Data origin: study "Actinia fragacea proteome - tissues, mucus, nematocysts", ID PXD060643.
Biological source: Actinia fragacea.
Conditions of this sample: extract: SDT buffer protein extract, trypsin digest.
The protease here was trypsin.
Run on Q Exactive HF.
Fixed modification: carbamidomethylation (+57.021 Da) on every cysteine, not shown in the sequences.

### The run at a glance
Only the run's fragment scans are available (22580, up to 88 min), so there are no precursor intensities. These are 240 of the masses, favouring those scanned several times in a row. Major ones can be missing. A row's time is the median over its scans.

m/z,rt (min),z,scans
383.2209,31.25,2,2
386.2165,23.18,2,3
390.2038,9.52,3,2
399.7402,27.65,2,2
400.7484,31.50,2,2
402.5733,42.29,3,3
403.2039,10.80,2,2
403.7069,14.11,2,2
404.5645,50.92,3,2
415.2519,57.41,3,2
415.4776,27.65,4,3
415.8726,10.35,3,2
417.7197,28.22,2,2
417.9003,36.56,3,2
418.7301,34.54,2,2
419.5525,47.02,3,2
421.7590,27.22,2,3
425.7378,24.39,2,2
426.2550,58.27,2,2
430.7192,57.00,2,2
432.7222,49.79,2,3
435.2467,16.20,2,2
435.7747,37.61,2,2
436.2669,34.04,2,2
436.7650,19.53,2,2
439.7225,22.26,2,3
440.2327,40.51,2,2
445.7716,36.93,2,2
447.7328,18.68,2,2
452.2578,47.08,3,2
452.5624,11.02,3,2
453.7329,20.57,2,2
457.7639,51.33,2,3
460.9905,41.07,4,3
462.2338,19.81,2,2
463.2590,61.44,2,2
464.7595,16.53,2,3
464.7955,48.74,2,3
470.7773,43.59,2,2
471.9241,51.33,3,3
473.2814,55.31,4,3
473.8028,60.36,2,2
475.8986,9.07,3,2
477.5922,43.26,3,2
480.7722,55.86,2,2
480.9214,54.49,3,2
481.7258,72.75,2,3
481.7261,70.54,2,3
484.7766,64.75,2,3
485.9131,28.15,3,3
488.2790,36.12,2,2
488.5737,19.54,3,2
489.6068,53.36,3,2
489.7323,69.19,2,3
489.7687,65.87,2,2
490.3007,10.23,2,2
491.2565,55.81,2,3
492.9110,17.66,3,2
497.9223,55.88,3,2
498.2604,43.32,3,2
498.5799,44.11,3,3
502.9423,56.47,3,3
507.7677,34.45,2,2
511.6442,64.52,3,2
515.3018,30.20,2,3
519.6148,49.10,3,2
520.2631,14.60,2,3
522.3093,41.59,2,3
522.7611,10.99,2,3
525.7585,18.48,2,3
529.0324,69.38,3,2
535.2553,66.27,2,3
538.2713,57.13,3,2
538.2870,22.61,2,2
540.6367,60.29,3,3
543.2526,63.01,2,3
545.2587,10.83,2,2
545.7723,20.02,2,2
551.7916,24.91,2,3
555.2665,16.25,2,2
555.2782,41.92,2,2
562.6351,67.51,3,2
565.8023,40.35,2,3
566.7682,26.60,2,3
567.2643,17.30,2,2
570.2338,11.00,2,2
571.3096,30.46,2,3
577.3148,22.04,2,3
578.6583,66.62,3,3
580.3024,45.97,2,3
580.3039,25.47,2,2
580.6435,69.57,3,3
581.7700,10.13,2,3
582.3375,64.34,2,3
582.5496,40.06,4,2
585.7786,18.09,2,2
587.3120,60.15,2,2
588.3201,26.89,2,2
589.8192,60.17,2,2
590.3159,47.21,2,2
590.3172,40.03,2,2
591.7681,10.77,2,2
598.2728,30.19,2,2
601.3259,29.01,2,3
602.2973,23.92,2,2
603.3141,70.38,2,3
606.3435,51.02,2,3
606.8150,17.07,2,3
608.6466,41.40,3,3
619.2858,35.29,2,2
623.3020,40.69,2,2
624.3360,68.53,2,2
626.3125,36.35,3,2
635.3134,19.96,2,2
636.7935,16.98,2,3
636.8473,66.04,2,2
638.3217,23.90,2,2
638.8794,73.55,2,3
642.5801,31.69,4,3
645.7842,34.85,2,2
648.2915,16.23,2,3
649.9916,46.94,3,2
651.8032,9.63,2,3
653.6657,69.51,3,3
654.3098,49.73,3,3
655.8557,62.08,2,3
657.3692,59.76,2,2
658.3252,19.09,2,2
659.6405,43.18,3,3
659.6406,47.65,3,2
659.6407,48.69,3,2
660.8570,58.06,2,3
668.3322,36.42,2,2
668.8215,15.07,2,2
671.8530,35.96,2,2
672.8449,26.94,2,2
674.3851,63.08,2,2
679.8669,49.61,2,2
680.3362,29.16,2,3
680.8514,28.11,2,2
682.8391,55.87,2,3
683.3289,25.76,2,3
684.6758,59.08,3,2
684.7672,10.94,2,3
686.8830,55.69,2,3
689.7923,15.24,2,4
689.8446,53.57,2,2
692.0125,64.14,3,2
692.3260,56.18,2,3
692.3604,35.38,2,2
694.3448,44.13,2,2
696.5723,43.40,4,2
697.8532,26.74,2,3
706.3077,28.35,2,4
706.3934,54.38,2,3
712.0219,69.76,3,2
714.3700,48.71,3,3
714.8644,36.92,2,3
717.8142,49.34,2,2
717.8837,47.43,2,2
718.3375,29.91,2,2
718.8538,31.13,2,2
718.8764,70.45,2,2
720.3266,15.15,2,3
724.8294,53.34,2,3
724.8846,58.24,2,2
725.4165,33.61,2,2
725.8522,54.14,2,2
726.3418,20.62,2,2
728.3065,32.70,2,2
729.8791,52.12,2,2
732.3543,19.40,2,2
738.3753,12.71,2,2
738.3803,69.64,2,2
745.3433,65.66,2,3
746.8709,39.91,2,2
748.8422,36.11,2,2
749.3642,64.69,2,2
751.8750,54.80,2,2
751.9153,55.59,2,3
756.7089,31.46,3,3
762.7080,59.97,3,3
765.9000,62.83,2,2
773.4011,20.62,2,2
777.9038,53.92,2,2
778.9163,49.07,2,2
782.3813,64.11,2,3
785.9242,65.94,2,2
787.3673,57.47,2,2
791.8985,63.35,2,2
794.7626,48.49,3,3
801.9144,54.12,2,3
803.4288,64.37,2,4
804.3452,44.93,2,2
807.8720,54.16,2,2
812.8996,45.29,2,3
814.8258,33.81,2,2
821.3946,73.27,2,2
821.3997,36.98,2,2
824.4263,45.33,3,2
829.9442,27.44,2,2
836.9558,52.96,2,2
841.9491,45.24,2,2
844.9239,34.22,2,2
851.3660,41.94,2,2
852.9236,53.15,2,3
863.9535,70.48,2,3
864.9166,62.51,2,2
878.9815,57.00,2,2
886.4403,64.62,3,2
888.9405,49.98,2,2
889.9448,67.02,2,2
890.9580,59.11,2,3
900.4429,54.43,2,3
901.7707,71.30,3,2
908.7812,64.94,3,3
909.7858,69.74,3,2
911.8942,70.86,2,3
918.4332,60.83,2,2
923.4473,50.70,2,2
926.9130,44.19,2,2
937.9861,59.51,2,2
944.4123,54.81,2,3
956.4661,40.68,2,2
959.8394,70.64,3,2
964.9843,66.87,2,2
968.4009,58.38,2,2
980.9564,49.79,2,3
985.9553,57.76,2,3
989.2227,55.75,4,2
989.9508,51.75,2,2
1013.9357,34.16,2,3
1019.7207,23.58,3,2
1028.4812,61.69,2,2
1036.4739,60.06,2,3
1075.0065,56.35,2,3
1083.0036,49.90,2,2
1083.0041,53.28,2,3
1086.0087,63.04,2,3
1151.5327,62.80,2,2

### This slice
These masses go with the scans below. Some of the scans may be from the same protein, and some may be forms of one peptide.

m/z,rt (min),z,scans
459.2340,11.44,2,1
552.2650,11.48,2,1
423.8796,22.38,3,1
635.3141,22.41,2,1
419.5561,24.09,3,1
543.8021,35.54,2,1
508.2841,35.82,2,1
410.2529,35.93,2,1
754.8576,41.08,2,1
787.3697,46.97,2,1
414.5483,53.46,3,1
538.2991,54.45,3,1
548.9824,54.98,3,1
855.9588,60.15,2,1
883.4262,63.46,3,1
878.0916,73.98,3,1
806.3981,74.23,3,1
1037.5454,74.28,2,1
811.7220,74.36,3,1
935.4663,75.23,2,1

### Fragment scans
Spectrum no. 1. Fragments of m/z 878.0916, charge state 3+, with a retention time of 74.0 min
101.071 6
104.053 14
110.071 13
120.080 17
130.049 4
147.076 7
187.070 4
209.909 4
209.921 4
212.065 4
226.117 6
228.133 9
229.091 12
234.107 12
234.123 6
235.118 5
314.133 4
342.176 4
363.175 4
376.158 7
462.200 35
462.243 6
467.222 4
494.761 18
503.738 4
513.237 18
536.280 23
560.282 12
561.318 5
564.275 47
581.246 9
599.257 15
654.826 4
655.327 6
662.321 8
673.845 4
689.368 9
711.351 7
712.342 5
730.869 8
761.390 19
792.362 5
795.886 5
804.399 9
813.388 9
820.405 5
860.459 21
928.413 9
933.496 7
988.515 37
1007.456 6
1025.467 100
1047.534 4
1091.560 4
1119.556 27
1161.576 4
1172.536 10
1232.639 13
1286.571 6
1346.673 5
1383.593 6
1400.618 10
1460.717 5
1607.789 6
Possible sequences:
- ADLPQHVVQMLNNFPDTLHPMSQ	99%
Protein: Citrate synthase (LOC116294454, A0A6P8HZ75, Actinia tenebrosa)
Ion assignments:
m/z 147.08: y1 +Q
m/z 234.11: y2 +S
m/z 462.20: y4 +PM
m/z 599.26: y5 +H
m/z 712.34: y6 +L
m/z 813.39: y7 +T
m/z 928.41: y8 +D
m/z 1025.47: y9 +P
m/z 513.24: y9²⁺
m/z 1172.54: y10 +F
m/z 1286.57: y11 +N
m/z 1400.62: y12 +N
m/z 187.07: b2 +AD
m/z 662.32: b6
m/z 761.39: b7 +V
m/z 860.46: b8 +V
m/z 988.52: b9 +Q
m/z 494.76: b9²⁺
m/z 1119.56: b10 +M
m/z 560.28: b10²⁺
m/z 1232.64: b11 +L
m/z 1346.67: b12 +N
m/z 673.85: b12²⁺
m/z 1460.72: b13 +N
m/z 730.87: b13²⁺
m/z 1607.79: b14 +F
m/z 804.40: b14²⁺
m/z 130.05: y1-NH3
m/z 581.25: y5-H2O
m/z 1007.46: y9-H2O
m/z 1383.59: y12-NH3
m/z 795.89: b14-NH3²⁺
m/z 1091.56: a10
m/z 226.12: internal-PQ
m/z 228.13: internal-VQ
m/z 229.09: internal-NN
m/z 235.12: internal-HP
m/z 314.13: internal-PDT
m/z 342.18: internal-LNN
m/z 363.18: internal-PQH
m/z 376.16: internal-NNF
m/z 462.24: internal-PQHV
m/z 467.22: internal-DTLH
m/z 564.28: internal-PDTLH
m/z 689.37: internal-PQHVVQ
m/z 101.07: Imm-Q
m/z 104.05: Imm-M
m/z 110.07: Imm-H
m/z 120.08: Imm-F

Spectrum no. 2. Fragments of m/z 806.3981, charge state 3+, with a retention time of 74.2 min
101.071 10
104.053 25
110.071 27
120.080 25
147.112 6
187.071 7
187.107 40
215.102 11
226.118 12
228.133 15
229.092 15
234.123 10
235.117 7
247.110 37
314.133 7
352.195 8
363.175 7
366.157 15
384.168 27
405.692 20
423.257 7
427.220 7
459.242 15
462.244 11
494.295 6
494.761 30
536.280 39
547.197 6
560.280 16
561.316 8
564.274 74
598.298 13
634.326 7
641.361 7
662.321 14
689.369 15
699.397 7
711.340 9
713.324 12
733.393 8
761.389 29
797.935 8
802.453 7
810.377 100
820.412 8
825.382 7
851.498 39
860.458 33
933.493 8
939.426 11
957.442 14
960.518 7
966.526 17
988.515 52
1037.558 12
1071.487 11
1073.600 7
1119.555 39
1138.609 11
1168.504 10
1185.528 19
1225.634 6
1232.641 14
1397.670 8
Compared with scan 1, this peptide measures about 215.08 Da lighter. Shared peaks include scan 1's b6, b7, b8, b9, b9²⁺, b10, b10²⁺ and b11. Moved by the same mass, divided by the ion's charge: scan 1's y5 to 384.17 (y3 here), y7 to 598.30 (y5 here), y8 to 713.32 (y6 here), y9 to 810.38 (y7 here), y9²⁺ to 405.69 (y7²⁺ here).
Possible sequences:
- ADLPQHVVQMLNNFPDTLHPM	99%
Protein: Citrate synthase (LOC116294454, A0A6P8HZ75, Actinia tenebrosa)
Ion assignments:
m/z 247.11: y2 +PM
m/z 384.17: y3 +H
m/z 598.30: y5 +TL
m/z 713.32: y6 +D
m/z 810.38: y7 +P
m/z 405.69: y7²⁺
m/z 957.44: y8 +F
m/z 1071.49: y9 +N
m/z 1185.53: y10 +N
m/z 187.07: b2 +AD
m/z 662.32: b6
m/z 761.39: b7 +V
m/z 860.46: b8 +V
m/z 988.52: b9 +Q
m/z 494.76: b9²⁺
m/z 1119.56: b10 +M
m/z 560.28: b10²⁺
m/z 1232.64: b11 +L
m/z 366.16: y3-H2O
m/z 939.43: y8-H2O
m/z 1168.50: y10-NH3
m/z 634.33: a6
m/z 733.39: a7
m/z 960.52: a9
m/z 226.12: internal-PQ
m/z 228.13: internal-VQ
m/z 229.09: internal-NN
m/z 235.12: internal-HP
m/z 314.13: internal-PDT
m/z 352.20: internal-TLH
m/z 363.18: internal-PQH
m/z 427.22: internal-PDTL
m/z 462.24: internal-PQHV
m/z 564.27: internal-PDTLH
m/z 689.37: internal-PQHVVQ
m/z 101.07: Imm-Q
m/z 104.05: Imm-M
m/z 110.07: Imm-H
m/z 120.08: Imm-F

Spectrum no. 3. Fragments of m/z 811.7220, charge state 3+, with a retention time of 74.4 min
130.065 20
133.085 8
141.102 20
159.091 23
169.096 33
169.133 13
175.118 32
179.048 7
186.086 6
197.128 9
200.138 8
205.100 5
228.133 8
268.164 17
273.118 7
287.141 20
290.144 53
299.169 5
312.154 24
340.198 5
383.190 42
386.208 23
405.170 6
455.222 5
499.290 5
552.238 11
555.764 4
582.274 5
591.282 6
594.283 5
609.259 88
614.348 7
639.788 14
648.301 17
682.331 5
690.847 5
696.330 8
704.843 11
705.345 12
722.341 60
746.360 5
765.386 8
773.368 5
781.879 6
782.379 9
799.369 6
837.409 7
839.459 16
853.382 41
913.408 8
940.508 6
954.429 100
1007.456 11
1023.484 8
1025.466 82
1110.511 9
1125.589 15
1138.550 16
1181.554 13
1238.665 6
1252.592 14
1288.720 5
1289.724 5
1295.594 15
Possible sequences:
- APVDPNKDWSANLATMLGFDDR	99%
Protein: Citrate synthase (LOC116294454, A0A6P8HZ75, Actinia tenebrosa)
Ion assignments:
m/z 175.12: y1 +R
m/z 290.14: y2 +D
m/z 405.17: y3 +D
m/z 552.24: y4 +F
m/z 609.26: y5 +G
m/z 722.34: y6 +L
m/z 853.38: y7 +M
m/z 954.43: y8 +T
m/z 1025.47: y9 +A
m/z 1138.55: y10 +L
m/z 1252.59: y11 +N
m/z 169.10: b2 +AP
m/z 268.16: b3 +V
m/z 383.19: b4 +D
m/z 594.28: b6 +PN
m/z 837.41: b8 +KD
m/z 1023.48: b9 +W
m/z 1110.51: b10 +S
m/z 555.76: b10²⁺
m/z 1181.55: b11 +A
m/z 591.28: b11²⁺
m/z 1295.59: b12 +N
m/z 648.30: b12²⁺
m/z 704.84: b13²⁺ +L
m/z 273.12: y2-NH3
m/z 1007.46: y9-H2O
m/z 582.27: b11-H2O²⁺
m/z 639.79: b12-NH3²⁺
m/z 696.33: b13-NH3²⁺
m/z 781.88: b15-H2O²⁺
m/z 141.10: a2
m/z 169.13: internal-PV-CO
m/z 186.09: internal-AN
m/z 197.13: internal-PV
m/z 200.14: internal-NL-CO
m/z 228.13: internal-NL
m/z 299.17: internal-ANL
m/z 312.15: internal-PVD
m/z 340.20: internal-PNK
m/z 455.22: internal-DPNK
m/z 159.09: Imm-W
m/z 705.35: b13²⁺ M+1
m/z 782.38: b15-H2O²⁺ M+1

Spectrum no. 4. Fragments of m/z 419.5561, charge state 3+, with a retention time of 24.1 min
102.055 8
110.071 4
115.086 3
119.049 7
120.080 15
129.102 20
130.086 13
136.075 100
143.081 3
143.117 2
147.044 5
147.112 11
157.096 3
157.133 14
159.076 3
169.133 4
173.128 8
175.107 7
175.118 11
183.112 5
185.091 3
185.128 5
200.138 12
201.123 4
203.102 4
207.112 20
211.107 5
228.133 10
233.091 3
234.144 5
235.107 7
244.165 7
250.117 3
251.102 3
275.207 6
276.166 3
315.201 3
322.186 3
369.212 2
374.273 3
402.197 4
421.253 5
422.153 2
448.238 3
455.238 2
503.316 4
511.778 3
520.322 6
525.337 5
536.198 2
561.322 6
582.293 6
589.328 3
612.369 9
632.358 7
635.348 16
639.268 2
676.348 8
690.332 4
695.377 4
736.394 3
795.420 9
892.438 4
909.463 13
Possible sequences:
- YALNYEEVKK	99%
Protein: 40S ribosomal protein S4 (LOC116290685, A0A6P8HDA6, Actinia tenebrosa)
Ion assignments:
m/z 147.11: y1 +K
m/z 275.21: y2 +K
m/z 374.27: y3 +V
m/z 503.32: y4 +E
m/z 632.36: y5 +E
m/z 795.42: y6 +Y
m/z 909.46: y7 +N
m/z 455.24: y7²⁺
m/z 511.78: y8²⁺ +L
m/z 235.11: b2 +YA
m/z 129.10: y1-H2O
m/z 130.09: y1-NH3
m/z 892.44: y7-NH3
m/z 207.11: a2
m/z 157.13: internal-AL-CO
m/z 185.13: internal-AL
m/z 200.14: internal-LN-CO
m/z 228.13: internal-LN
m/z 422.15: internal-YEE
m/z 536.20: internal-NYEE
m/z 102.06: Imm-E
m/z 136.08: Imm-Y

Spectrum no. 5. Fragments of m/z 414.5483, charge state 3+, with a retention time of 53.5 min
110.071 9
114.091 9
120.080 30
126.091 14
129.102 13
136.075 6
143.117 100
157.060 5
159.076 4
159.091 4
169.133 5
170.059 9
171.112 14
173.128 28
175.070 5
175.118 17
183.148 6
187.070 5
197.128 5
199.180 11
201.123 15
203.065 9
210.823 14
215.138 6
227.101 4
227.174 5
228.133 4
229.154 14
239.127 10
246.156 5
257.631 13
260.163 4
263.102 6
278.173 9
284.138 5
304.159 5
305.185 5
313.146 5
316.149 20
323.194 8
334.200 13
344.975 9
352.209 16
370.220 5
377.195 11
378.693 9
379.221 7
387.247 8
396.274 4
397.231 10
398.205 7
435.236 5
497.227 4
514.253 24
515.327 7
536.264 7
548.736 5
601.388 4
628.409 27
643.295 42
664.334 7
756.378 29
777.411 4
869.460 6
Possible sequences:
- GISDIIEHMAR	99%
Protein: AP-3 complex subunit beta (LOC116301072, A0A6P8IGS1, Actinia tenebrosa)
Ion assignments:
m/z 175.12: y1 +R
m/z 246.16: y2 +A
m/z 377.20: y3 +M
m/z 514.25: y4 +H
m/z 257.63: y4²⁺
m/z 643.30: y5 +E
m/z 756.38: y6 +I
m/z 378.69: y6²⁺
m/z 869.46: y7 +I
m/z 435.24: y7²⁺
m/z 536.26: y9²⁺ +SD
m/z 171.11: b2 +GI
m/z 497.23: y4-NH3
m/z 313.15: y5-H2O²⁺
m/z 143.12: a2
m/z 173.13: internal-IS-CO
m/z 175.07: internal-SD-CO
m/z 199.18: internal-II-CO
m/z 201.12: internal-IS
m/z 203.07: internal-SD
m/z 227.17: internal-II
m/z 316.15: internal-ISD
m/z 110.07: Imm-H

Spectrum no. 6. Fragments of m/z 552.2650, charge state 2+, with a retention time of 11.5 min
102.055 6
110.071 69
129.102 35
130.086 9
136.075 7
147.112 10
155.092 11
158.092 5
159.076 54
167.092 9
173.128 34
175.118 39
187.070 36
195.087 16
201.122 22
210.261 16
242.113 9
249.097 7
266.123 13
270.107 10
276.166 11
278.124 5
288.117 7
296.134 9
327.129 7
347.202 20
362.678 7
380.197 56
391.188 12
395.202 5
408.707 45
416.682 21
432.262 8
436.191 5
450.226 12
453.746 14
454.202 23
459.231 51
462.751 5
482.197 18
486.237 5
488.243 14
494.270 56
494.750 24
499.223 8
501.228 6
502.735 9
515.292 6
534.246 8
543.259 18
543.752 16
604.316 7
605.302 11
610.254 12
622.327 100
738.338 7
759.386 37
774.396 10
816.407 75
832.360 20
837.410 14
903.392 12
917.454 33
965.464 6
Possible sequences:
- DATGHQFATR	99%
Protein: 40S ribosomal protein S4 (LOC116290685, A0A6P8HDA6, Actinia tenebrosa)
Ion assignments:
m/z 175.12: y1 +R
m/z 276.17: y2 +T
m/z 347.20: y3 +A
m/z 494.27: y4 +F
m/z 622.33: y5 +Q
m/z 759.39: y6 +H
m/z 380.20: y6²⁺
m/z 816.41: y7 +G
m/z 408.71: y7²⁺
m/z 917.45: y8 +T
m/z 459.23: y8²⁺
m/z 494.75: y9²⁺ +A
m/z 187.07: b2 +DA
m/z 288.12: b3 +T
m/z 482.20: b5 +GH
m/z 610.25: b6 +Q
m/z 158.09: y1-NH3
m/z 604.32: y5-H2O
m/z 605.30: y5-NH3
m/z 450.23: y8-H2O²⁺
m/z 486.24: y9-NH3²⁺
m/z 270.11: b3-H2O
m/z 327.13: b4-H2O
m/z 159.08: a2
m/z 454.20: a5
m/z 543.26: precursor-H2O²⁺
m/z 543.75: precursor-NH3²⁺
m/z 167.09: internal-GH-CO
m/z 195.09: internal-GH
m/z 266.12: internal-HQ
m/z 278.12: internal-TGH-H2O
m/z 296.13: internal-TGH
m/z 110.07: Imm-H

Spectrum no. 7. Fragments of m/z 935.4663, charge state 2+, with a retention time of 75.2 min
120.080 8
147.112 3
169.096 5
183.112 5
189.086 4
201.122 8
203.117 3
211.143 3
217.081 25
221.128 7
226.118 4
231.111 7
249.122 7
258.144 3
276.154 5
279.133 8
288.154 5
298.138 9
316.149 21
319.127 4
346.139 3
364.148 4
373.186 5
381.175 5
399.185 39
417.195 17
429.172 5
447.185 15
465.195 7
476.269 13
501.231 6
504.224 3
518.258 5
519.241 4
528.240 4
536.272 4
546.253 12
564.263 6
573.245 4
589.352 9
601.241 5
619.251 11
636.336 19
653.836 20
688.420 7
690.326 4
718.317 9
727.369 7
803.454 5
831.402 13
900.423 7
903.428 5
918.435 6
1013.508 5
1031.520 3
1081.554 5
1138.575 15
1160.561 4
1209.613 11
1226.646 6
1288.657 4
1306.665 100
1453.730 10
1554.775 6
Possible sequences:
- TDVTFPAGFMDVISIEK	99%
Protein: 40S ribosomal protein S4 (LOC116290685, A0A6P8HDA6, Actinia tenebrosa)
Ion assignments:
m/z 147.11: y1 +K
m/z 276.15: y2 +E
m/z 476.27: y4 +SI
m/z 589.35: y5 +I
m/z 688.42: y6 +V
m/z 803.45: y7 +D
m/z 1081.55: y9 +FM
m/z 1138.58: y10 +G
m/z 1209.61: y11 +A
m/z 1306.67: y12 +P
m/z 653.84: y12²⁺
m/z 1453.73: y13 +F
m/z 727.37: y13²⁺
m/z 1554.78: y14 +T
m/z 217.08: b2 +TD
m/z 316.15: b3 +V
m/z 417.20: b4 +T
m/z 564.26: b5 +F
m/z 258.14: y2-H2O
m/z 1288.66: y12-H2O
m/z 298.14: b3-H2O
m/z 399.19: b4-H2O
m/z 546.25: b5-H2O
m/z 918.44: b9-H2O
m/z 189.09: a2
m/z 288.15: a3
m/z 536.27: a5
m/z 169.10: internal-PA
m/z 183.11: internal-VT-H2O
m/z 201.12: internal-VT
m/z 221.13: internal-TF-CO
m/z 226.12: internal-PAG
m/z 231.11: internal-TF-H2O
m/z 249.12: internal-TF
m/z 346.14: internal-MDV
m/z 373.19: internal-FPAG
m/z 504.22: internal-PAGFM
m/z 619.25: internal-PAGFMD
m/z 120.08: Imm-F

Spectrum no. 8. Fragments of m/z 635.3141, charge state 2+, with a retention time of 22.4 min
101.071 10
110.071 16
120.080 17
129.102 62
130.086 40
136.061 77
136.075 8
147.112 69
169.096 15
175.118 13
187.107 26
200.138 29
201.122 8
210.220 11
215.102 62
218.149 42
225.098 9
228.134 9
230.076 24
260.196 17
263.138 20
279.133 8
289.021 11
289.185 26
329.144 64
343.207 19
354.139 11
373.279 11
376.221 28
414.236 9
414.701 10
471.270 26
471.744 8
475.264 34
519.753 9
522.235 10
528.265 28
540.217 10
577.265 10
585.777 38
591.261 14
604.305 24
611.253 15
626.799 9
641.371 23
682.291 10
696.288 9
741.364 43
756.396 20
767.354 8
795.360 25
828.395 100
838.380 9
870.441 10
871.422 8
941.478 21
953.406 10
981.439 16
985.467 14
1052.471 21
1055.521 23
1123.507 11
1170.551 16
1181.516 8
Possible sequences:
- VDNLSHEWAAK	99%
Protein: Citrate synthase (LOC116294454, A0A6P8HZ75, Actinia tenebrosa)
Ion assignments:
m/z 147.11: y1 +K
m/z 218.15: y2 +A
m/z 289.19: y3 +A
m/z 475.26: y4 +W
m/z 604.31: y5 +E
m/z 741.36: y6 +H
m/z 828.40: y7 +S
m/z 414.70: y7²⁺
m/z 941.48: y8 +L
m/z 1055.52: y9 +N
m/z 528.27: y9²⁺
m/z 1170.55: y10 +D
m/z 585.78: y10²⁺
m/z 215.10: b2 +VD
m/z 329.14: b3 +N
m/z 795.36: b7
m/z 981.44: b8 +W
m/z 1052.47: b9 +A
m/z 1123.51: b10 +A
m/z 129.10: y1-H2O
m/z 130.09: y1-NH3
m/z 200.14: y2-H2O
m/z 201.12: y2-NH3
m/z 519.75: y9-NH3²⁺
m/z 577.27: y10-NH3²⁺
m/z 187.11: a2
m/z 626.80: precursor-NH3²⁺
m/z 225.10: internal-SH
m/z 228.13: internal-NL
m/z 230.08: internal-DN
m/z 354.14: internal-SHE
m/z 540.22: internal-SHEW
m/z 110.07: Imm-H

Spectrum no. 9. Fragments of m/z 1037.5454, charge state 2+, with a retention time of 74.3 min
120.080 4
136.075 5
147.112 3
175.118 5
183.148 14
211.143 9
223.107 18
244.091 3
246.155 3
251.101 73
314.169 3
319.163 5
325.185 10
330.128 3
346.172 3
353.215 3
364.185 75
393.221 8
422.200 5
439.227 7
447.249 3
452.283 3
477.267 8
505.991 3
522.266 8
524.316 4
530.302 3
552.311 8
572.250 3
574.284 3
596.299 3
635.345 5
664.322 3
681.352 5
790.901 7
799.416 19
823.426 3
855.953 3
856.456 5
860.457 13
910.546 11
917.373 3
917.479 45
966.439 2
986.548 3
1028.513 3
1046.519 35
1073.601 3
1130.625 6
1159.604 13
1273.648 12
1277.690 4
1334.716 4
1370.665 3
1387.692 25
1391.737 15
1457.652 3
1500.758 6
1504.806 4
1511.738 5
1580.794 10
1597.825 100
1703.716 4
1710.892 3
Possible sequences:
- SYLLPINNLEGPQLEFAR	90%
Protein: Uncharacterized protein LOC116295421 (LOC116295421, A0A6P8HUV1, Actinia tenebrosa)
Ion assignments:
m/z 175.12: y1 +R
m/z 246.16: y2 +A
m/z 393.22: y3 +F
m/z 522.27: y4 +E
m/z 635.35: y5 +L
m/z 860.46: y7 +PQ
m/z 917.48: y8 +G
m/z 1046.52: y9 +E
m/z 1159.60: y10 +L
m/z 1273.65: y11 +N
m/z 1387.69: y12 +N
m/z 1597.83: y14 +PI
m/z 799.42: y14²⁺
m/z 855.95: y15²⁺ +L
m/z 251.10: b2 +SY
m/z 364.19: b3 +L
m/z 477.27: b4 +L
m/z 1028.51: y9-H2O
m/z 1370.67: y12-NH3
m/z 1580.79: y14-NH3
m/z 790.90: y14-NH3²⁺
m/z 346.17: b3-H2O
m/z 223.11: a2
m/z 183.15: internal-LP-CO
m/z 211.14: internal-LP
m/z 325.19: internal-PIN
m/z 439.23: internal-PINN
m/z 552.31: internal-PINNL
m/z 681.35: internal-PINNLE
m/z 120.08: Imm-F
m/z 136.08: Imm-Y
m/z 856.46: y15²⁺ M+1

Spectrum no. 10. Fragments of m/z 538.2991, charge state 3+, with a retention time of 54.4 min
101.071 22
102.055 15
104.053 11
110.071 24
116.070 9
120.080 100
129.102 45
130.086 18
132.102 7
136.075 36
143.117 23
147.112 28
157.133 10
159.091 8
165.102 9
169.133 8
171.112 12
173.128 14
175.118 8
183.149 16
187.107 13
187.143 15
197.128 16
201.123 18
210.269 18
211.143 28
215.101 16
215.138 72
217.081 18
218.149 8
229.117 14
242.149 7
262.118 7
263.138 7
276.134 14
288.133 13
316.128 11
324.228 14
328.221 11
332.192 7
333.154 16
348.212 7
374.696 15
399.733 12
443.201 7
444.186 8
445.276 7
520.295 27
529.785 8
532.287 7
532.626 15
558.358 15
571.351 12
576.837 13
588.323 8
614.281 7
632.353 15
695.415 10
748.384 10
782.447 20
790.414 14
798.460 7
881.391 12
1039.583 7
Possible sequences:
- QGFQLGSLSHIINAK	99%
Protein: AP-3 complex subunit beta (LOC116301072, A0A6P8IGS1, Actinia tenebrosa)
Ion assignments:
m/z 147.11: y1 +K
m/z 218.15: y2 +A
m/z 332.19: y3 +N
m/z 445.28: y4 +I
m/z 558.36: y5 +I
m/z 695.42: y6 +H
m/z 348.21: y6²⁺
m/z 782.45: y7 +S
m/z 1039.58: y10 +GSL
m/z 520.30: y10²⁺
m/z 576.84: y11²⁺ +L
m/z 333.15: b3 +QGF
m/z 129.10: y1-H2O
m/z 130.09: y1-NH3
m/z 201.12: y2-NH3
m/z 316.13: b3-NH3
m/z 443.20: b4-H2O
m/z 444.19: b4-NH3
m/z 101.07: a1
m/z 532.29: precursor-H2O³⁺
m/z 110.07: Imm-H
m/z 120.08: Imm-F

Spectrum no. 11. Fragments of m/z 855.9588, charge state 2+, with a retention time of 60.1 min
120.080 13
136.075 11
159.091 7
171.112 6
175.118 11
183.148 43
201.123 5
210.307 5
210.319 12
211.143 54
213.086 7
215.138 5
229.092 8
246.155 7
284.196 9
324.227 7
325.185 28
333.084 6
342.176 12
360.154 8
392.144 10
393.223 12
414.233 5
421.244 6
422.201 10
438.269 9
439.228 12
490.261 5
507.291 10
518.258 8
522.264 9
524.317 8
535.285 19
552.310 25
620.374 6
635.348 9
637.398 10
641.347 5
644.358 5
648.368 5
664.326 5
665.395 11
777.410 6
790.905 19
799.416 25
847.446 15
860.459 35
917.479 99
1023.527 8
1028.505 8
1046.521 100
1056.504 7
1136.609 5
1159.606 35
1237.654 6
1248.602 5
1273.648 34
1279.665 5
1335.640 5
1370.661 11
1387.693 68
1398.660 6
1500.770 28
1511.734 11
Relative to scan 9, this peptide measures about 363.17 Da lighter. Shared peaks include scan 9's y5, y7, y8, y9, y10, y11, y12 and y14²⁺.
Possible sequences:
- LPINNLEGPQLEFAR	99%
Protein: Uncharacterized protein LOC116295421 (LOC116295421, A0A6P8HUV1, Actinia tenebrosa)
Ion assignments:
m/z 175.12: y1 +R
m/z 246.16: y2 +A
m/z 393.22: y3 +F
m/z 522.26: y4 +E
m/z 635.35: y5 +L
m/z 860.46: y7 +PQ
m/z 917.48: y8 +G
m/z 1046.52: y9 +E
m/z 1159.61: y10 +L
m/z 1273.65: y11 +N
m/z 1387.69: y12 +N
m/z 1500.77: y13 +I
m/z 799.42: y14²⁺ +P
m/z 211.14: b2 +LP
m/z 324.23: b3 +I
m/z 438.27: b4 +N
m/z 552.31: b5 +N
m/z 665.40: b6 +L
m/z 1028.51: y9-H2O
m/z 1370.66: y12-NH3
m/z 790.91: y14-NH3²⁺
m/z 421.24: b4-NH3
m/z 535.29: b5-NH3
m/z 648.37: b6-NH3
m/z 777.41: b7-NH3
m/z 183.15: a2
m/z 524.32: a5
m/z 637.40: a6
m/z 847.45: precursor-NH3²⁺
m/z 229.09: internal-NN
m/z 325.19: internal-PIN
m/z 342.18: internal-INN
m/z 439.23: internal-PINN
m/z 518.26: internal-QLEF
m/z 120.08: Imm-F

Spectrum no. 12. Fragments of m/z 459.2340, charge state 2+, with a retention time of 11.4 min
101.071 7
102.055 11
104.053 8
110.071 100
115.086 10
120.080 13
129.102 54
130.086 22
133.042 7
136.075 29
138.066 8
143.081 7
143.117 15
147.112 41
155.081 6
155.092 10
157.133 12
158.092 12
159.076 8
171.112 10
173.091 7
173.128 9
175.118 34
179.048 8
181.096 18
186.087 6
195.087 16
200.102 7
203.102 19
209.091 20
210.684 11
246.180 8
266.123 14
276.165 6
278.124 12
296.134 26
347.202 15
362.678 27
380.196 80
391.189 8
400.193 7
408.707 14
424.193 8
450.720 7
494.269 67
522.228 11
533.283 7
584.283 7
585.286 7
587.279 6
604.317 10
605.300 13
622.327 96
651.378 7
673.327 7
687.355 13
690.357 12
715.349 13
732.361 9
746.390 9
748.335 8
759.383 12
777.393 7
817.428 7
Against scan 6, this peptide measures about 186.06 Da lighter. Shared peaks include scan 6's y1, y2, y3, y4, y5, y6, y6²⁺ and y7²⁺. Shifted by that mass: scan 6's b5 to 296.13 (b3 here), b6 to 424.19 (b4 here).
Possible sequences:
- TGHQFATR	99%
Protein: 40S ribosomal protein S4 (LOC116290685, A0A6P8HDA6, Actinia tenebrosa)
Ion assignments:
m/z 175.12: y1 +R
m/z 276.17: y2 +T
m/z 347.20: y3 +A
m/z 494.27: y4 +F
m/z 622.33: y5 +Q
m/z 759.38: y6 +H
m/z 380.20: y6²⁺
m/z 408.71: y7²⁺ +G
m/z 159.08: b2 +TG
m/z 296.13: b3 +H
m/z 424.19: b4 +Q
m/z 158.09: y1-NH3
m/z 604.32: y5-H2O
m/z 605.30: y5-NH3
m/z 400.19: y7-NH3²⁺
m/z 278.12: b3-H2O
m/z 450.72: precursor-NH3²⁺
m/z 155.08: internal-AT-H2O
m/z 173.09: internal-AT
m/z 195.09: internal-GH
m/z 266.12: internal-HQ
m/z 101.07: Imm-Q
m/z 110.07: Imm-H
m/z 120.08: Imm-F

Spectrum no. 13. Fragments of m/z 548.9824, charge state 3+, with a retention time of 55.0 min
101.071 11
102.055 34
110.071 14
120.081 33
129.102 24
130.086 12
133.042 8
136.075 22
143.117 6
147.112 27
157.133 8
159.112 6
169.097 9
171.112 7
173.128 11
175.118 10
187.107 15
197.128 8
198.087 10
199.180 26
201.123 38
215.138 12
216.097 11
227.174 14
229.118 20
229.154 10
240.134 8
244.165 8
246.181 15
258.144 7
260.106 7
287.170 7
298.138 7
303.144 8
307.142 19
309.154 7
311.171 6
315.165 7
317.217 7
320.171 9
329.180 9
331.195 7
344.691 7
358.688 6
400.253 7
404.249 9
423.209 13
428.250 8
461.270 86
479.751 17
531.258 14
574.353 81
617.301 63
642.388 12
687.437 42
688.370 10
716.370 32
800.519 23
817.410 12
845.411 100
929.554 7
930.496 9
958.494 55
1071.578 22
Possible sequences:
- YRPAEVELLLGSAVK	99%
Protein: GDP-mannose 4,6 dehydratase (LOC116294561, A0A6P8HZL0, Actinia tenebrosa)
Ion assignments:
m/z 147.11: y1 +K
m/z 246.18: y2 +V
m/z 317.22: y3 +A
m/z 159.11: y3²⁺
m/z 404.25: y4 +S
m/z 461.27: y5 +G
m/z 574.35: y6 +L
m/z 687.44: y7 +L
m/z 800.52: y8 +L
m/z 929.55: y9 +E
m/z 320.17: b2 +YR
m/z 617.30: b5 +PAE
m/z 309.15: b5²⁺
m/z 716.37: b6 +V
m/z 358.69: b6²⁺
m/z 845.41: b7 +E
m/z 423.21: b7²⁺
m/z 958.49: b8 +L
m/z 479.75: b8²⁺
m/z 1071.58: b9 +L
m/z 129.10: y1-H2O
m/z 130.09: y1-NH3
m/z 229.15: y2-NH3
m/z 303.14: b2-NH3
m/z 688.37: a6
m/z 930.50: a8
m/z 143.12: internal-LG-CO
m/z 169.10: internal-PA
m/z 171.11: internal-LG
m/z 198.09: internal-GSA-H2O
m/z 199.18: internal-LL-CO
m/z 201.12: internal-EV-CO
m/z 216.10: internal-GSA
m/z 227.17: internal-LL
m/z 229.12: internal-EV
m/z 240.13: internal-LGS-H2O
m/z 258.14: internal-LGS
m/z 298.14: internal-PAE
m/z 315.17: internal-GSAV
m/z 329.18: internal-LGSA
m/z 102.06: Imm-E
m/z 136.08: Imm-Y

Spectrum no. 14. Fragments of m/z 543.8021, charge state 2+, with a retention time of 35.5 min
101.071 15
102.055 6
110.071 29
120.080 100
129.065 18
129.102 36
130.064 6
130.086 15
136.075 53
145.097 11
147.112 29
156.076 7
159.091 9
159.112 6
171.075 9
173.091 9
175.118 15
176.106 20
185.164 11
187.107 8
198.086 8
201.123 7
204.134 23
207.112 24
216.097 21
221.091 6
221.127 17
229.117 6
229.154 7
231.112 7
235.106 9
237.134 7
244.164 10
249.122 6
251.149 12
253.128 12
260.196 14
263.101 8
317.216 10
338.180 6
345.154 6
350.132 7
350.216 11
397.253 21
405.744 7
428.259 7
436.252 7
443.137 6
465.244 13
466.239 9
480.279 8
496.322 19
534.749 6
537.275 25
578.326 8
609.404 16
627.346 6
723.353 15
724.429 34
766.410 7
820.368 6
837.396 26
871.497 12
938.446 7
Possible sequences:
- AGSFDIVHIK	99%
Protein: 40S ribosomal protein S4 (LOC116290685, A0A6P8HDA6, Actinia tenebrosa)
Ion assignments:
m/z 147.11: y1 +K
m/z 260.20: y2 +I
m/z 397.25: y3 +H
m/z 496.32: y4 +V
m/z 609.40: y5 +I
m/z 724.43: y6 +D
m/z 871.50: y7 +F
m/z 436.25: y7²⁺
m/z 129.07: b2 +AG
m/z 216.10: b3 +S
m/z 129.10: y1-H2O
m/z 130.09: y1-NH3
m/z 198.09: b3-H2O
m/z 345.15: b4-H2O
m/z 101.07: a2
m/z 350.13: internal-SFD
m/z 350.22: internal-IVH
m/z 465.24: internal-DIVH
m/z 110.07: Imm-H
m/z 120.08: Imm-F

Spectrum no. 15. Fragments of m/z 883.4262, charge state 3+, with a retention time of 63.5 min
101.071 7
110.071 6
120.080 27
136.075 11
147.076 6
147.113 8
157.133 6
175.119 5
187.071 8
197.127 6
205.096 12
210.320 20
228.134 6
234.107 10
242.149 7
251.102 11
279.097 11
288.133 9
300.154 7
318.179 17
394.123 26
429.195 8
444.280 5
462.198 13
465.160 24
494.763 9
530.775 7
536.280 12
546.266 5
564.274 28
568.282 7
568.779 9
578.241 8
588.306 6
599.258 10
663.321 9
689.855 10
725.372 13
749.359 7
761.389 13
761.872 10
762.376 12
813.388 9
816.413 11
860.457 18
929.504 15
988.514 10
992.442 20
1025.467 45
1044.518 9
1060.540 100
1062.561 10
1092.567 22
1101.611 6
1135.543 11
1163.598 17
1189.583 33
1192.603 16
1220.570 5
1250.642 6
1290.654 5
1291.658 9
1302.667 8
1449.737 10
Against scan 1, this peptide measures about 16.00 Da heavier. Recurring here: that scan's b9, b9²⁺, y1, y2, y4, y5, y7 and y9. Moved by the same mass, divided by the ion's charge: scan 1's b10 to 1135.54, b10²⁺ to 568.28.
Possible sequences:
- ADLPQHVVQM(ox)LNNFPDTLHPMSQ	99%
Protein: Citrate synthase (LOC116294454, A0A6P8HZ75, Actinia tenebrosa)
Ion assignments:
m/z 147.08: y1 +Q
m/z 234.11: y2 +S
m/z 462.20: y4 +PM
m/z 599.26: y5 +H
m/z 813.39: y7 +TL
m/z 1025.47: y9 +PD
m/z 187.07: b2 +AD
m/z 300.15: b3 +L
m/z 761.39: b7
m/z 860.46: b8 +V
m/z 988.51: b9 +Q
m/z 494.76: b9²⁺
m/z 1135.54: b10 +M(ox)
m/z 568.28: b10²⁺
m/z 564.27: internal-PDTLH
m/z 101.07: Imm-Q
m/z 110.07: Imm-H
m/z 120.08: Imm-F
m/z 568.78: b10²⁺ M+1

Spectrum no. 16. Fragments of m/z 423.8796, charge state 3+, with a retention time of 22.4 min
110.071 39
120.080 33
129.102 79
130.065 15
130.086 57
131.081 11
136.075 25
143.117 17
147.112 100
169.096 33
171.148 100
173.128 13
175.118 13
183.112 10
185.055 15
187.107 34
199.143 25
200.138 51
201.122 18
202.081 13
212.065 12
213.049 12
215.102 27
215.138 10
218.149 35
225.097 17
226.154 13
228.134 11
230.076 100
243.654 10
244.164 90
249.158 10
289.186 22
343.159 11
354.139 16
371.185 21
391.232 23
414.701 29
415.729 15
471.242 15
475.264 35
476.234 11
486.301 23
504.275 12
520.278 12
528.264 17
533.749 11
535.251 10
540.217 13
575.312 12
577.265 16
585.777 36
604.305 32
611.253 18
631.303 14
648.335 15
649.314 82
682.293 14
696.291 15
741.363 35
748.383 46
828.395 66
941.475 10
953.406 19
The same neutral mass as scan 8, in a different charge state and at about the same time. The peaks in common include that scan's y4, y5, y6, y7, y7²⁺, y8, y9²⁺ and y10²⁺.
Possible sequences:
- VDNLSHEWAAK	99%
Protein: Citrate synthase (LOC116294454, A0A6P8HZ75, Actinia tenebrosa)
Ion assignments:
m/z 147.11: y1 +K
m/z 218.15: y2 +A
m/z 289.19: y3 +A
m/z 475.26: y4 +W
m/z 604.31: y5 +E
m/z 741.36: y6 +H
m/z 371.19: y6²⁺
m/z 828.40: y7 +S
m/z 414.70: y7²⁺
m/z 941.48: y8 +L
m/z 471.24: y8²⁺
m/z 528.26: y9²⁺ +N
m/z 585.78: y10²⁺ +D
m/z 215.10: b2 +VD
m/z 129.10: y1-H2O
m/z 130.09: y1-NH3
m/z 200.14: y2-H2O
m/z 201.12: y2-NH3
m/z 577.27: y10-NH3²⁺
m/z 187.11: a2
m/z 343.16: internal-DNL
m/z 354.14: internal-SHE
m/z 540.22: internal-SHEW
m/z 110.07: Imm-H

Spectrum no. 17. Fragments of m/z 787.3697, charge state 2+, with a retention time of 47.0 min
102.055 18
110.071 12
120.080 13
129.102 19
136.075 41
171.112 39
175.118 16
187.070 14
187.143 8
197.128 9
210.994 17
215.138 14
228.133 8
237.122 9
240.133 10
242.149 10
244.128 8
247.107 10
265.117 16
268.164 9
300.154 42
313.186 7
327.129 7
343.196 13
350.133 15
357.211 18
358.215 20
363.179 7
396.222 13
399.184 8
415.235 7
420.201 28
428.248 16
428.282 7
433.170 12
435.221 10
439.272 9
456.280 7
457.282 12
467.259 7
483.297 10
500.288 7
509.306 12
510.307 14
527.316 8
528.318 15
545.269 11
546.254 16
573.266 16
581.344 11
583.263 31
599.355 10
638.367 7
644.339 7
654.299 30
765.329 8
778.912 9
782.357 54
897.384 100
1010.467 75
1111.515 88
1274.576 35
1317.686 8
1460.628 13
Possible sequences:
- LGEYTIDQAYGGMR	99%
Protein: Citrate synthase (LOC116294454, A0A6P8HZ75, Actinia tenebrosa)
Ion assignments:
m/z 175.12: y1 +R
m/z 363.18: y3 +GM
m/z 420.20: y4 +G
m/z 583.26: y5 +Y
m/z 654.30: y6 +A
m/z 782.36: y7 +Q
m/z 897.38: y8 +D
m/z 1010.47: y9 +I
m/z 1111.52: y10 +T
m/z 1274.58: y11 +Y
m/z 1460.63: y13 +GE
m/z 171.11: b2 +LG
m/z 300.15: b3 +E
m/z 765.33: y7-NH3
m/z 546.25: b5-H2O
m/z 187.07: internal-GE
m/z 187.14: internal-TI-CO
m/z 197.13: internal-TI-H2O
m/z 215.14: internal-TI
m/z 237.12: internal-YT-CO
m/z 247.11: internal-YT-H2O
m/z 265.12: internal-YT
m/z 350.13: internal-GEY
m/z 102.06: Imm-E
m/z 136.08: Imm-Y

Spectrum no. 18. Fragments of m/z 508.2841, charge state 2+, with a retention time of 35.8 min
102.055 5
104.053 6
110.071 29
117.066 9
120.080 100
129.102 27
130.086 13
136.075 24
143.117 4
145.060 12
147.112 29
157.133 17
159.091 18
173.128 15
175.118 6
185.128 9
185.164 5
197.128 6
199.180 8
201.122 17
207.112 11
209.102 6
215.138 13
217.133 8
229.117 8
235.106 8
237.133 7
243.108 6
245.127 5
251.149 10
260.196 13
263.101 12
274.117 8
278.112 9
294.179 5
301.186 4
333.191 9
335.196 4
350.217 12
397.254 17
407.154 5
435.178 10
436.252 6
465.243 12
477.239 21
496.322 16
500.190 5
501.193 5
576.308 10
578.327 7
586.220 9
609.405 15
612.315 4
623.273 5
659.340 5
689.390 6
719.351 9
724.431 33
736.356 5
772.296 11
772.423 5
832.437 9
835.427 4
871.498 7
Relative to scan 14, this peptide measures about 71.04 Da lighter. Shared peaks include scan 14's y1, y2, y3, y4, y5, y6, y7 and y7²⁺. Shifted by that mass: that scan's b3 to 145.06 (b2 here).
Possible sequences:
- GSFDIVHIK	99%
Protein: 40S ribosomal protein S4 (LOC116290685, A0A6P8HDA6, Actinia tenebrosa)
Ion assignments:
m/z 147.11: y1 +K
m/z 260.20: y2 +I
m/z 397.25: y3 +H
m/z 496.32: y4 +V
m/z 609.41: y5 +I
m/z 724.43: y6 +D
m/z 871.50: y7 +F
m/z 436.25: y7²⁺
m/z 145.06: b2 +GS
m/z 407.15: b4 +FD
m/z 129.10: y1-H2O
m/z 130.09: y1-NH3
m/z 274.12: b3-H2O
m/z 117.07: a2
m/z 201.12: internal-DI-CO
m/z 207.11: internal-SF-CO
m/z 229.12: internal-DI
m/z 235.11: internal-SF
m/z 237.13: internal-VH
m/z 251.15: internal-HI
m/z 263.10: internal-FD
m/z 350.22: internal-IVH
m/z 465.24: internal-DIVH
m/z 110.07: Imm-H
m/z 120.08: Imm-F

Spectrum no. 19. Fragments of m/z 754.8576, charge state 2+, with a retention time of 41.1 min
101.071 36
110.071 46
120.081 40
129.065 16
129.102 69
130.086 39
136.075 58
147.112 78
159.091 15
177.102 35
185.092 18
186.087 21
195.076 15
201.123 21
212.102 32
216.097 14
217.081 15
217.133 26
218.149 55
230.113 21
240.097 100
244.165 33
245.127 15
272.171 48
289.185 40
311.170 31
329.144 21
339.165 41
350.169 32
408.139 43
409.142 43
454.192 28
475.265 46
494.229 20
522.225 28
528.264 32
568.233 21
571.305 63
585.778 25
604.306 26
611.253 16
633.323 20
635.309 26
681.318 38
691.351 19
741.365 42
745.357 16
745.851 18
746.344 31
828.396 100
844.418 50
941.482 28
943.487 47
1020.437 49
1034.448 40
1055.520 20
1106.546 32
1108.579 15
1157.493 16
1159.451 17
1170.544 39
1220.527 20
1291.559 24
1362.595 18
Relative to scan 16, this peptide measures about 239.08 Da heavier. The peaks in common include scan 16's y3, y4, y5, y6, y7, y8, y9²⁺ and y10²⁺. Moved by the same mass: scan 16's b2 to 454.19 (b4 here).
Possible sequences:
- (pyro)-QQVDNLSHEWAAK	99%
Protein: Citrate synthase (LOC116294454, A0A6P8HZ75, Actinia tenebrosa)
Ion assignments:
m/z 147.11: y1 +K
m/z 218.15: y2 +A
m/z 289.19: y3 +A
m/z 475.27: y4 +W
m/z 604.31: y5 +E
m/z 741.37: y6 +H
m/z 828.40: y7 +S
m/z 941.48: y8 +L
m/z 1055.52: y9 +N
m/z 528.26: y9²⁺
m/z 1170.54: y10 +D
m/z 585.78: y10²⁺
m/z 635.31: y11²⁺ +V
m/z 240.10: b2 +(pyro)-QQ
m/z 339.17: b3 +V
m/z 454.19: b4 +D
m/z 568.23: b5 +N
m/z 681.32: b6 +L
m/z 1034.45: b9 +SHE
m/z 1220.53: b10 +W
m/z 1291.56: b11 +A
m/z 1362.60: b12 +A
m/z 129.10: y1-H2O
m/z 130.09: y1-NH3
m/z 201.12: y2-NH3
m/z 212.10: a2
m/z 311.17: a3
m/z 745.85: precursor-H2O²⁺
m/z 746.34: precursor-NH3²⁺
m/z 329.14: internal-VDN
m/z 101.07: Imm-Q
m/z 110.07: Imm-H
m/z 159.09: Imm-W

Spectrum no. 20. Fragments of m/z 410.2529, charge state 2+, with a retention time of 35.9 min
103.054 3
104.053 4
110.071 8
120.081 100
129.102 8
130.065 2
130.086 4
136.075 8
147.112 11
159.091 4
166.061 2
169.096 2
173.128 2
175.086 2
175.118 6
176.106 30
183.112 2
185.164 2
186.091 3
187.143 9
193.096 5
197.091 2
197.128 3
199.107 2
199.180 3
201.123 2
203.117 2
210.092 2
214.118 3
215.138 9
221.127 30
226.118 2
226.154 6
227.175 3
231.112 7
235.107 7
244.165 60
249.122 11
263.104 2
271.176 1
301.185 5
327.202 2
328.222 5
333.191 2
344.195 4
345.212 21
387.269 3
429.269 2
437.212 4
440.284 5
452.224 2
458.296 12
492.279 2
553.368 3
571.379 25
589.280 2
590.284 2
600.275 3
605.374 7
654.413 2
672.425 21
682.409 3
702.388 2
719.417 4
Possible sequences:
- FTIITPK	99%
Protein: Uncharacterized protein LOC116295620 isoform X4 (LOC116295620, A0A6P8I3F9, Actinia tenebrosa)
Ion assignments:
m/z 147.11: y1 +K
m/z 244.17: y2 +P
m/z 345.21: y3 +T
m/z 458.30: y4 +I
m/z 571.38: y5 +I
m/z 672.43: y6 +T
m/z 249.12: b2 +FT
m/z 129.10: y1-H2O
m/z 130.09: y1-NH3
m/z 226.15: y2-H2O
m/z 327.20: y3-H2O
m/z 440.28: y4-H2O
m/z 553.37: y5-H2O
m/z 654.41: y6-H2O
m/z 231.11: b2-H2O
m/z 344.20: b3-H2O
m/z 221.13: a2
m/z 187.14: internal-TI-CO
m/z 197.13: internal-TI-H2O
m/z 199.11: internal-TP
m/z 199.18: internal-II-CO
m/z 215.14: internal-TI
m/z 227.18: internal-II
m/z 328.22: internal-TII
m/z 429.27: internal-TIIT
m/z 120.08: Imm-F

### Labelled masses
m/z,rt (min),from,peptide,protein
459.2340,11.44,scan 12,TGHQFATR,40S ribosomal protein S4 (A0A6P8HDA6)
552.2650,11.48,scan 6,DATGHQFATR,40S ribosomal protein S4 (A0A6P8HDA6)
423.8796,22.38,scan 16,VDNLSHEWAAK,Citrate synthase (A0A6P8HZ75)
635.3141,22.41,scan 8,VDNLSHEWAAK,Citrate synthase (A0A6P8HZ75)
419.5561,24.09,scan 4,YALNYEEVKK,40S ribosomal protein S4 (A0A6P8HDA6)
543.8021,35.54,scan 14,AGSFDIVHIK,40S ribosomal protein S4 (A0A6P8HDA6)
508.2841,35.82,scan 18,GSFDIVHIK,40S ribosomal protein S4 (A0A6P8HDA6)
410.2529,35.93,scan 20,FTIITPK,Uncharacterized protein LOC116295620 isoform X4 (A0A6P8I3F9)
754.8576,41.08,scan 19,(pyro)-QQVDNLSHEWAAK,Citrate synthase (A0A6P8HZ75)
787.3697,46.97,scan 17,LGEYTIDQAYGGMR,Citrate synthase (A0A6P8HZ75)
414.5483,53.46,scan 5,GISDIIEHMAR,AP-3 complex subunit beta (A0A6P8IGS1)
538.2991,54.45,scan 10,QGFQLGSLSHIINAK,AP-3 complex subunit beta (A0A6P8IGS1)
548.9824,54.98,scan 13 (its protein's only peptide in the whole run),YRPAEVELLLGSAVK,"GDP-mannose 4,6 dehydratase (A0A6P8HZL0) (rests on one peptide)"
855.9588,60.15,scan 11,LPINNLEGPQLEFAR,Uncharacterized protein LOC116295421 (A0A6P8HUV1)
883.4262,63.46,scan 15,ADLPQHVVQM(ox)LNNFPDTLHPMSQ,Citrate synthase (A0A6P8HZ75)
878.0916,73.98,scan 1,ADLPQHVVQMLNNFPDTLHPMSQ,Citrate synthase (A0A6P8HZ75)
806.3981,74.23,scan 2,ADLPQHVVQMLNNFPDTLHPM,Citrate synthase (A0A6P8HZ75)
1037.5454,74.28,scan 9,SYLLPINNLEGPQLEFAR,Uncharacterized protein LOC116295421 (A0A6P8HUV1)
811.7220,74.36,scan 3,APVDPNKDWSANLATMLGFDDR,Citrate synthase (A0A6P8HZ75)
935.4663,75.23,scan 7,TDVTFPAGFMDVISIEK,40S ribosomal protein S4 (A0A6P8HDA6)

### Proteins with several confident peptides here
- Scans 1, 2, 3, 8, 15, 16, 17 and 19: 6 peptides of Citrate synthase (LOC116294454, A0A6P8HZ75, Actinia tenebrosa). These scans cover residues 68-81, 140-175 and 235-256 of its 470 residues.
- Scans 4, 6, 7, 12, 14 and 18: 6 peptides of 40S ribosomal protein S4 (LOC116290685, A0A6P8HDA6, Actinia tenebrosa). These scans cover residues 82-91, 106-122 and 230-249 of its 290 residues.
- Scans 5 and 10: 2 peptides of AP-3 complex subunit beta (LOC116301072, A0A6P8IGS1, Actinia tenebrosa). These scans cover residues 469-479 and 609-623 of its 1067 residues.
- Scans 9 and 11: 2 peptides of Uncharacterized protein LOC116295421 (LOC116295421, A0A6P8HUV1, Actinia tenebrosa). These scans cover residues 53-70 of its 142 residues.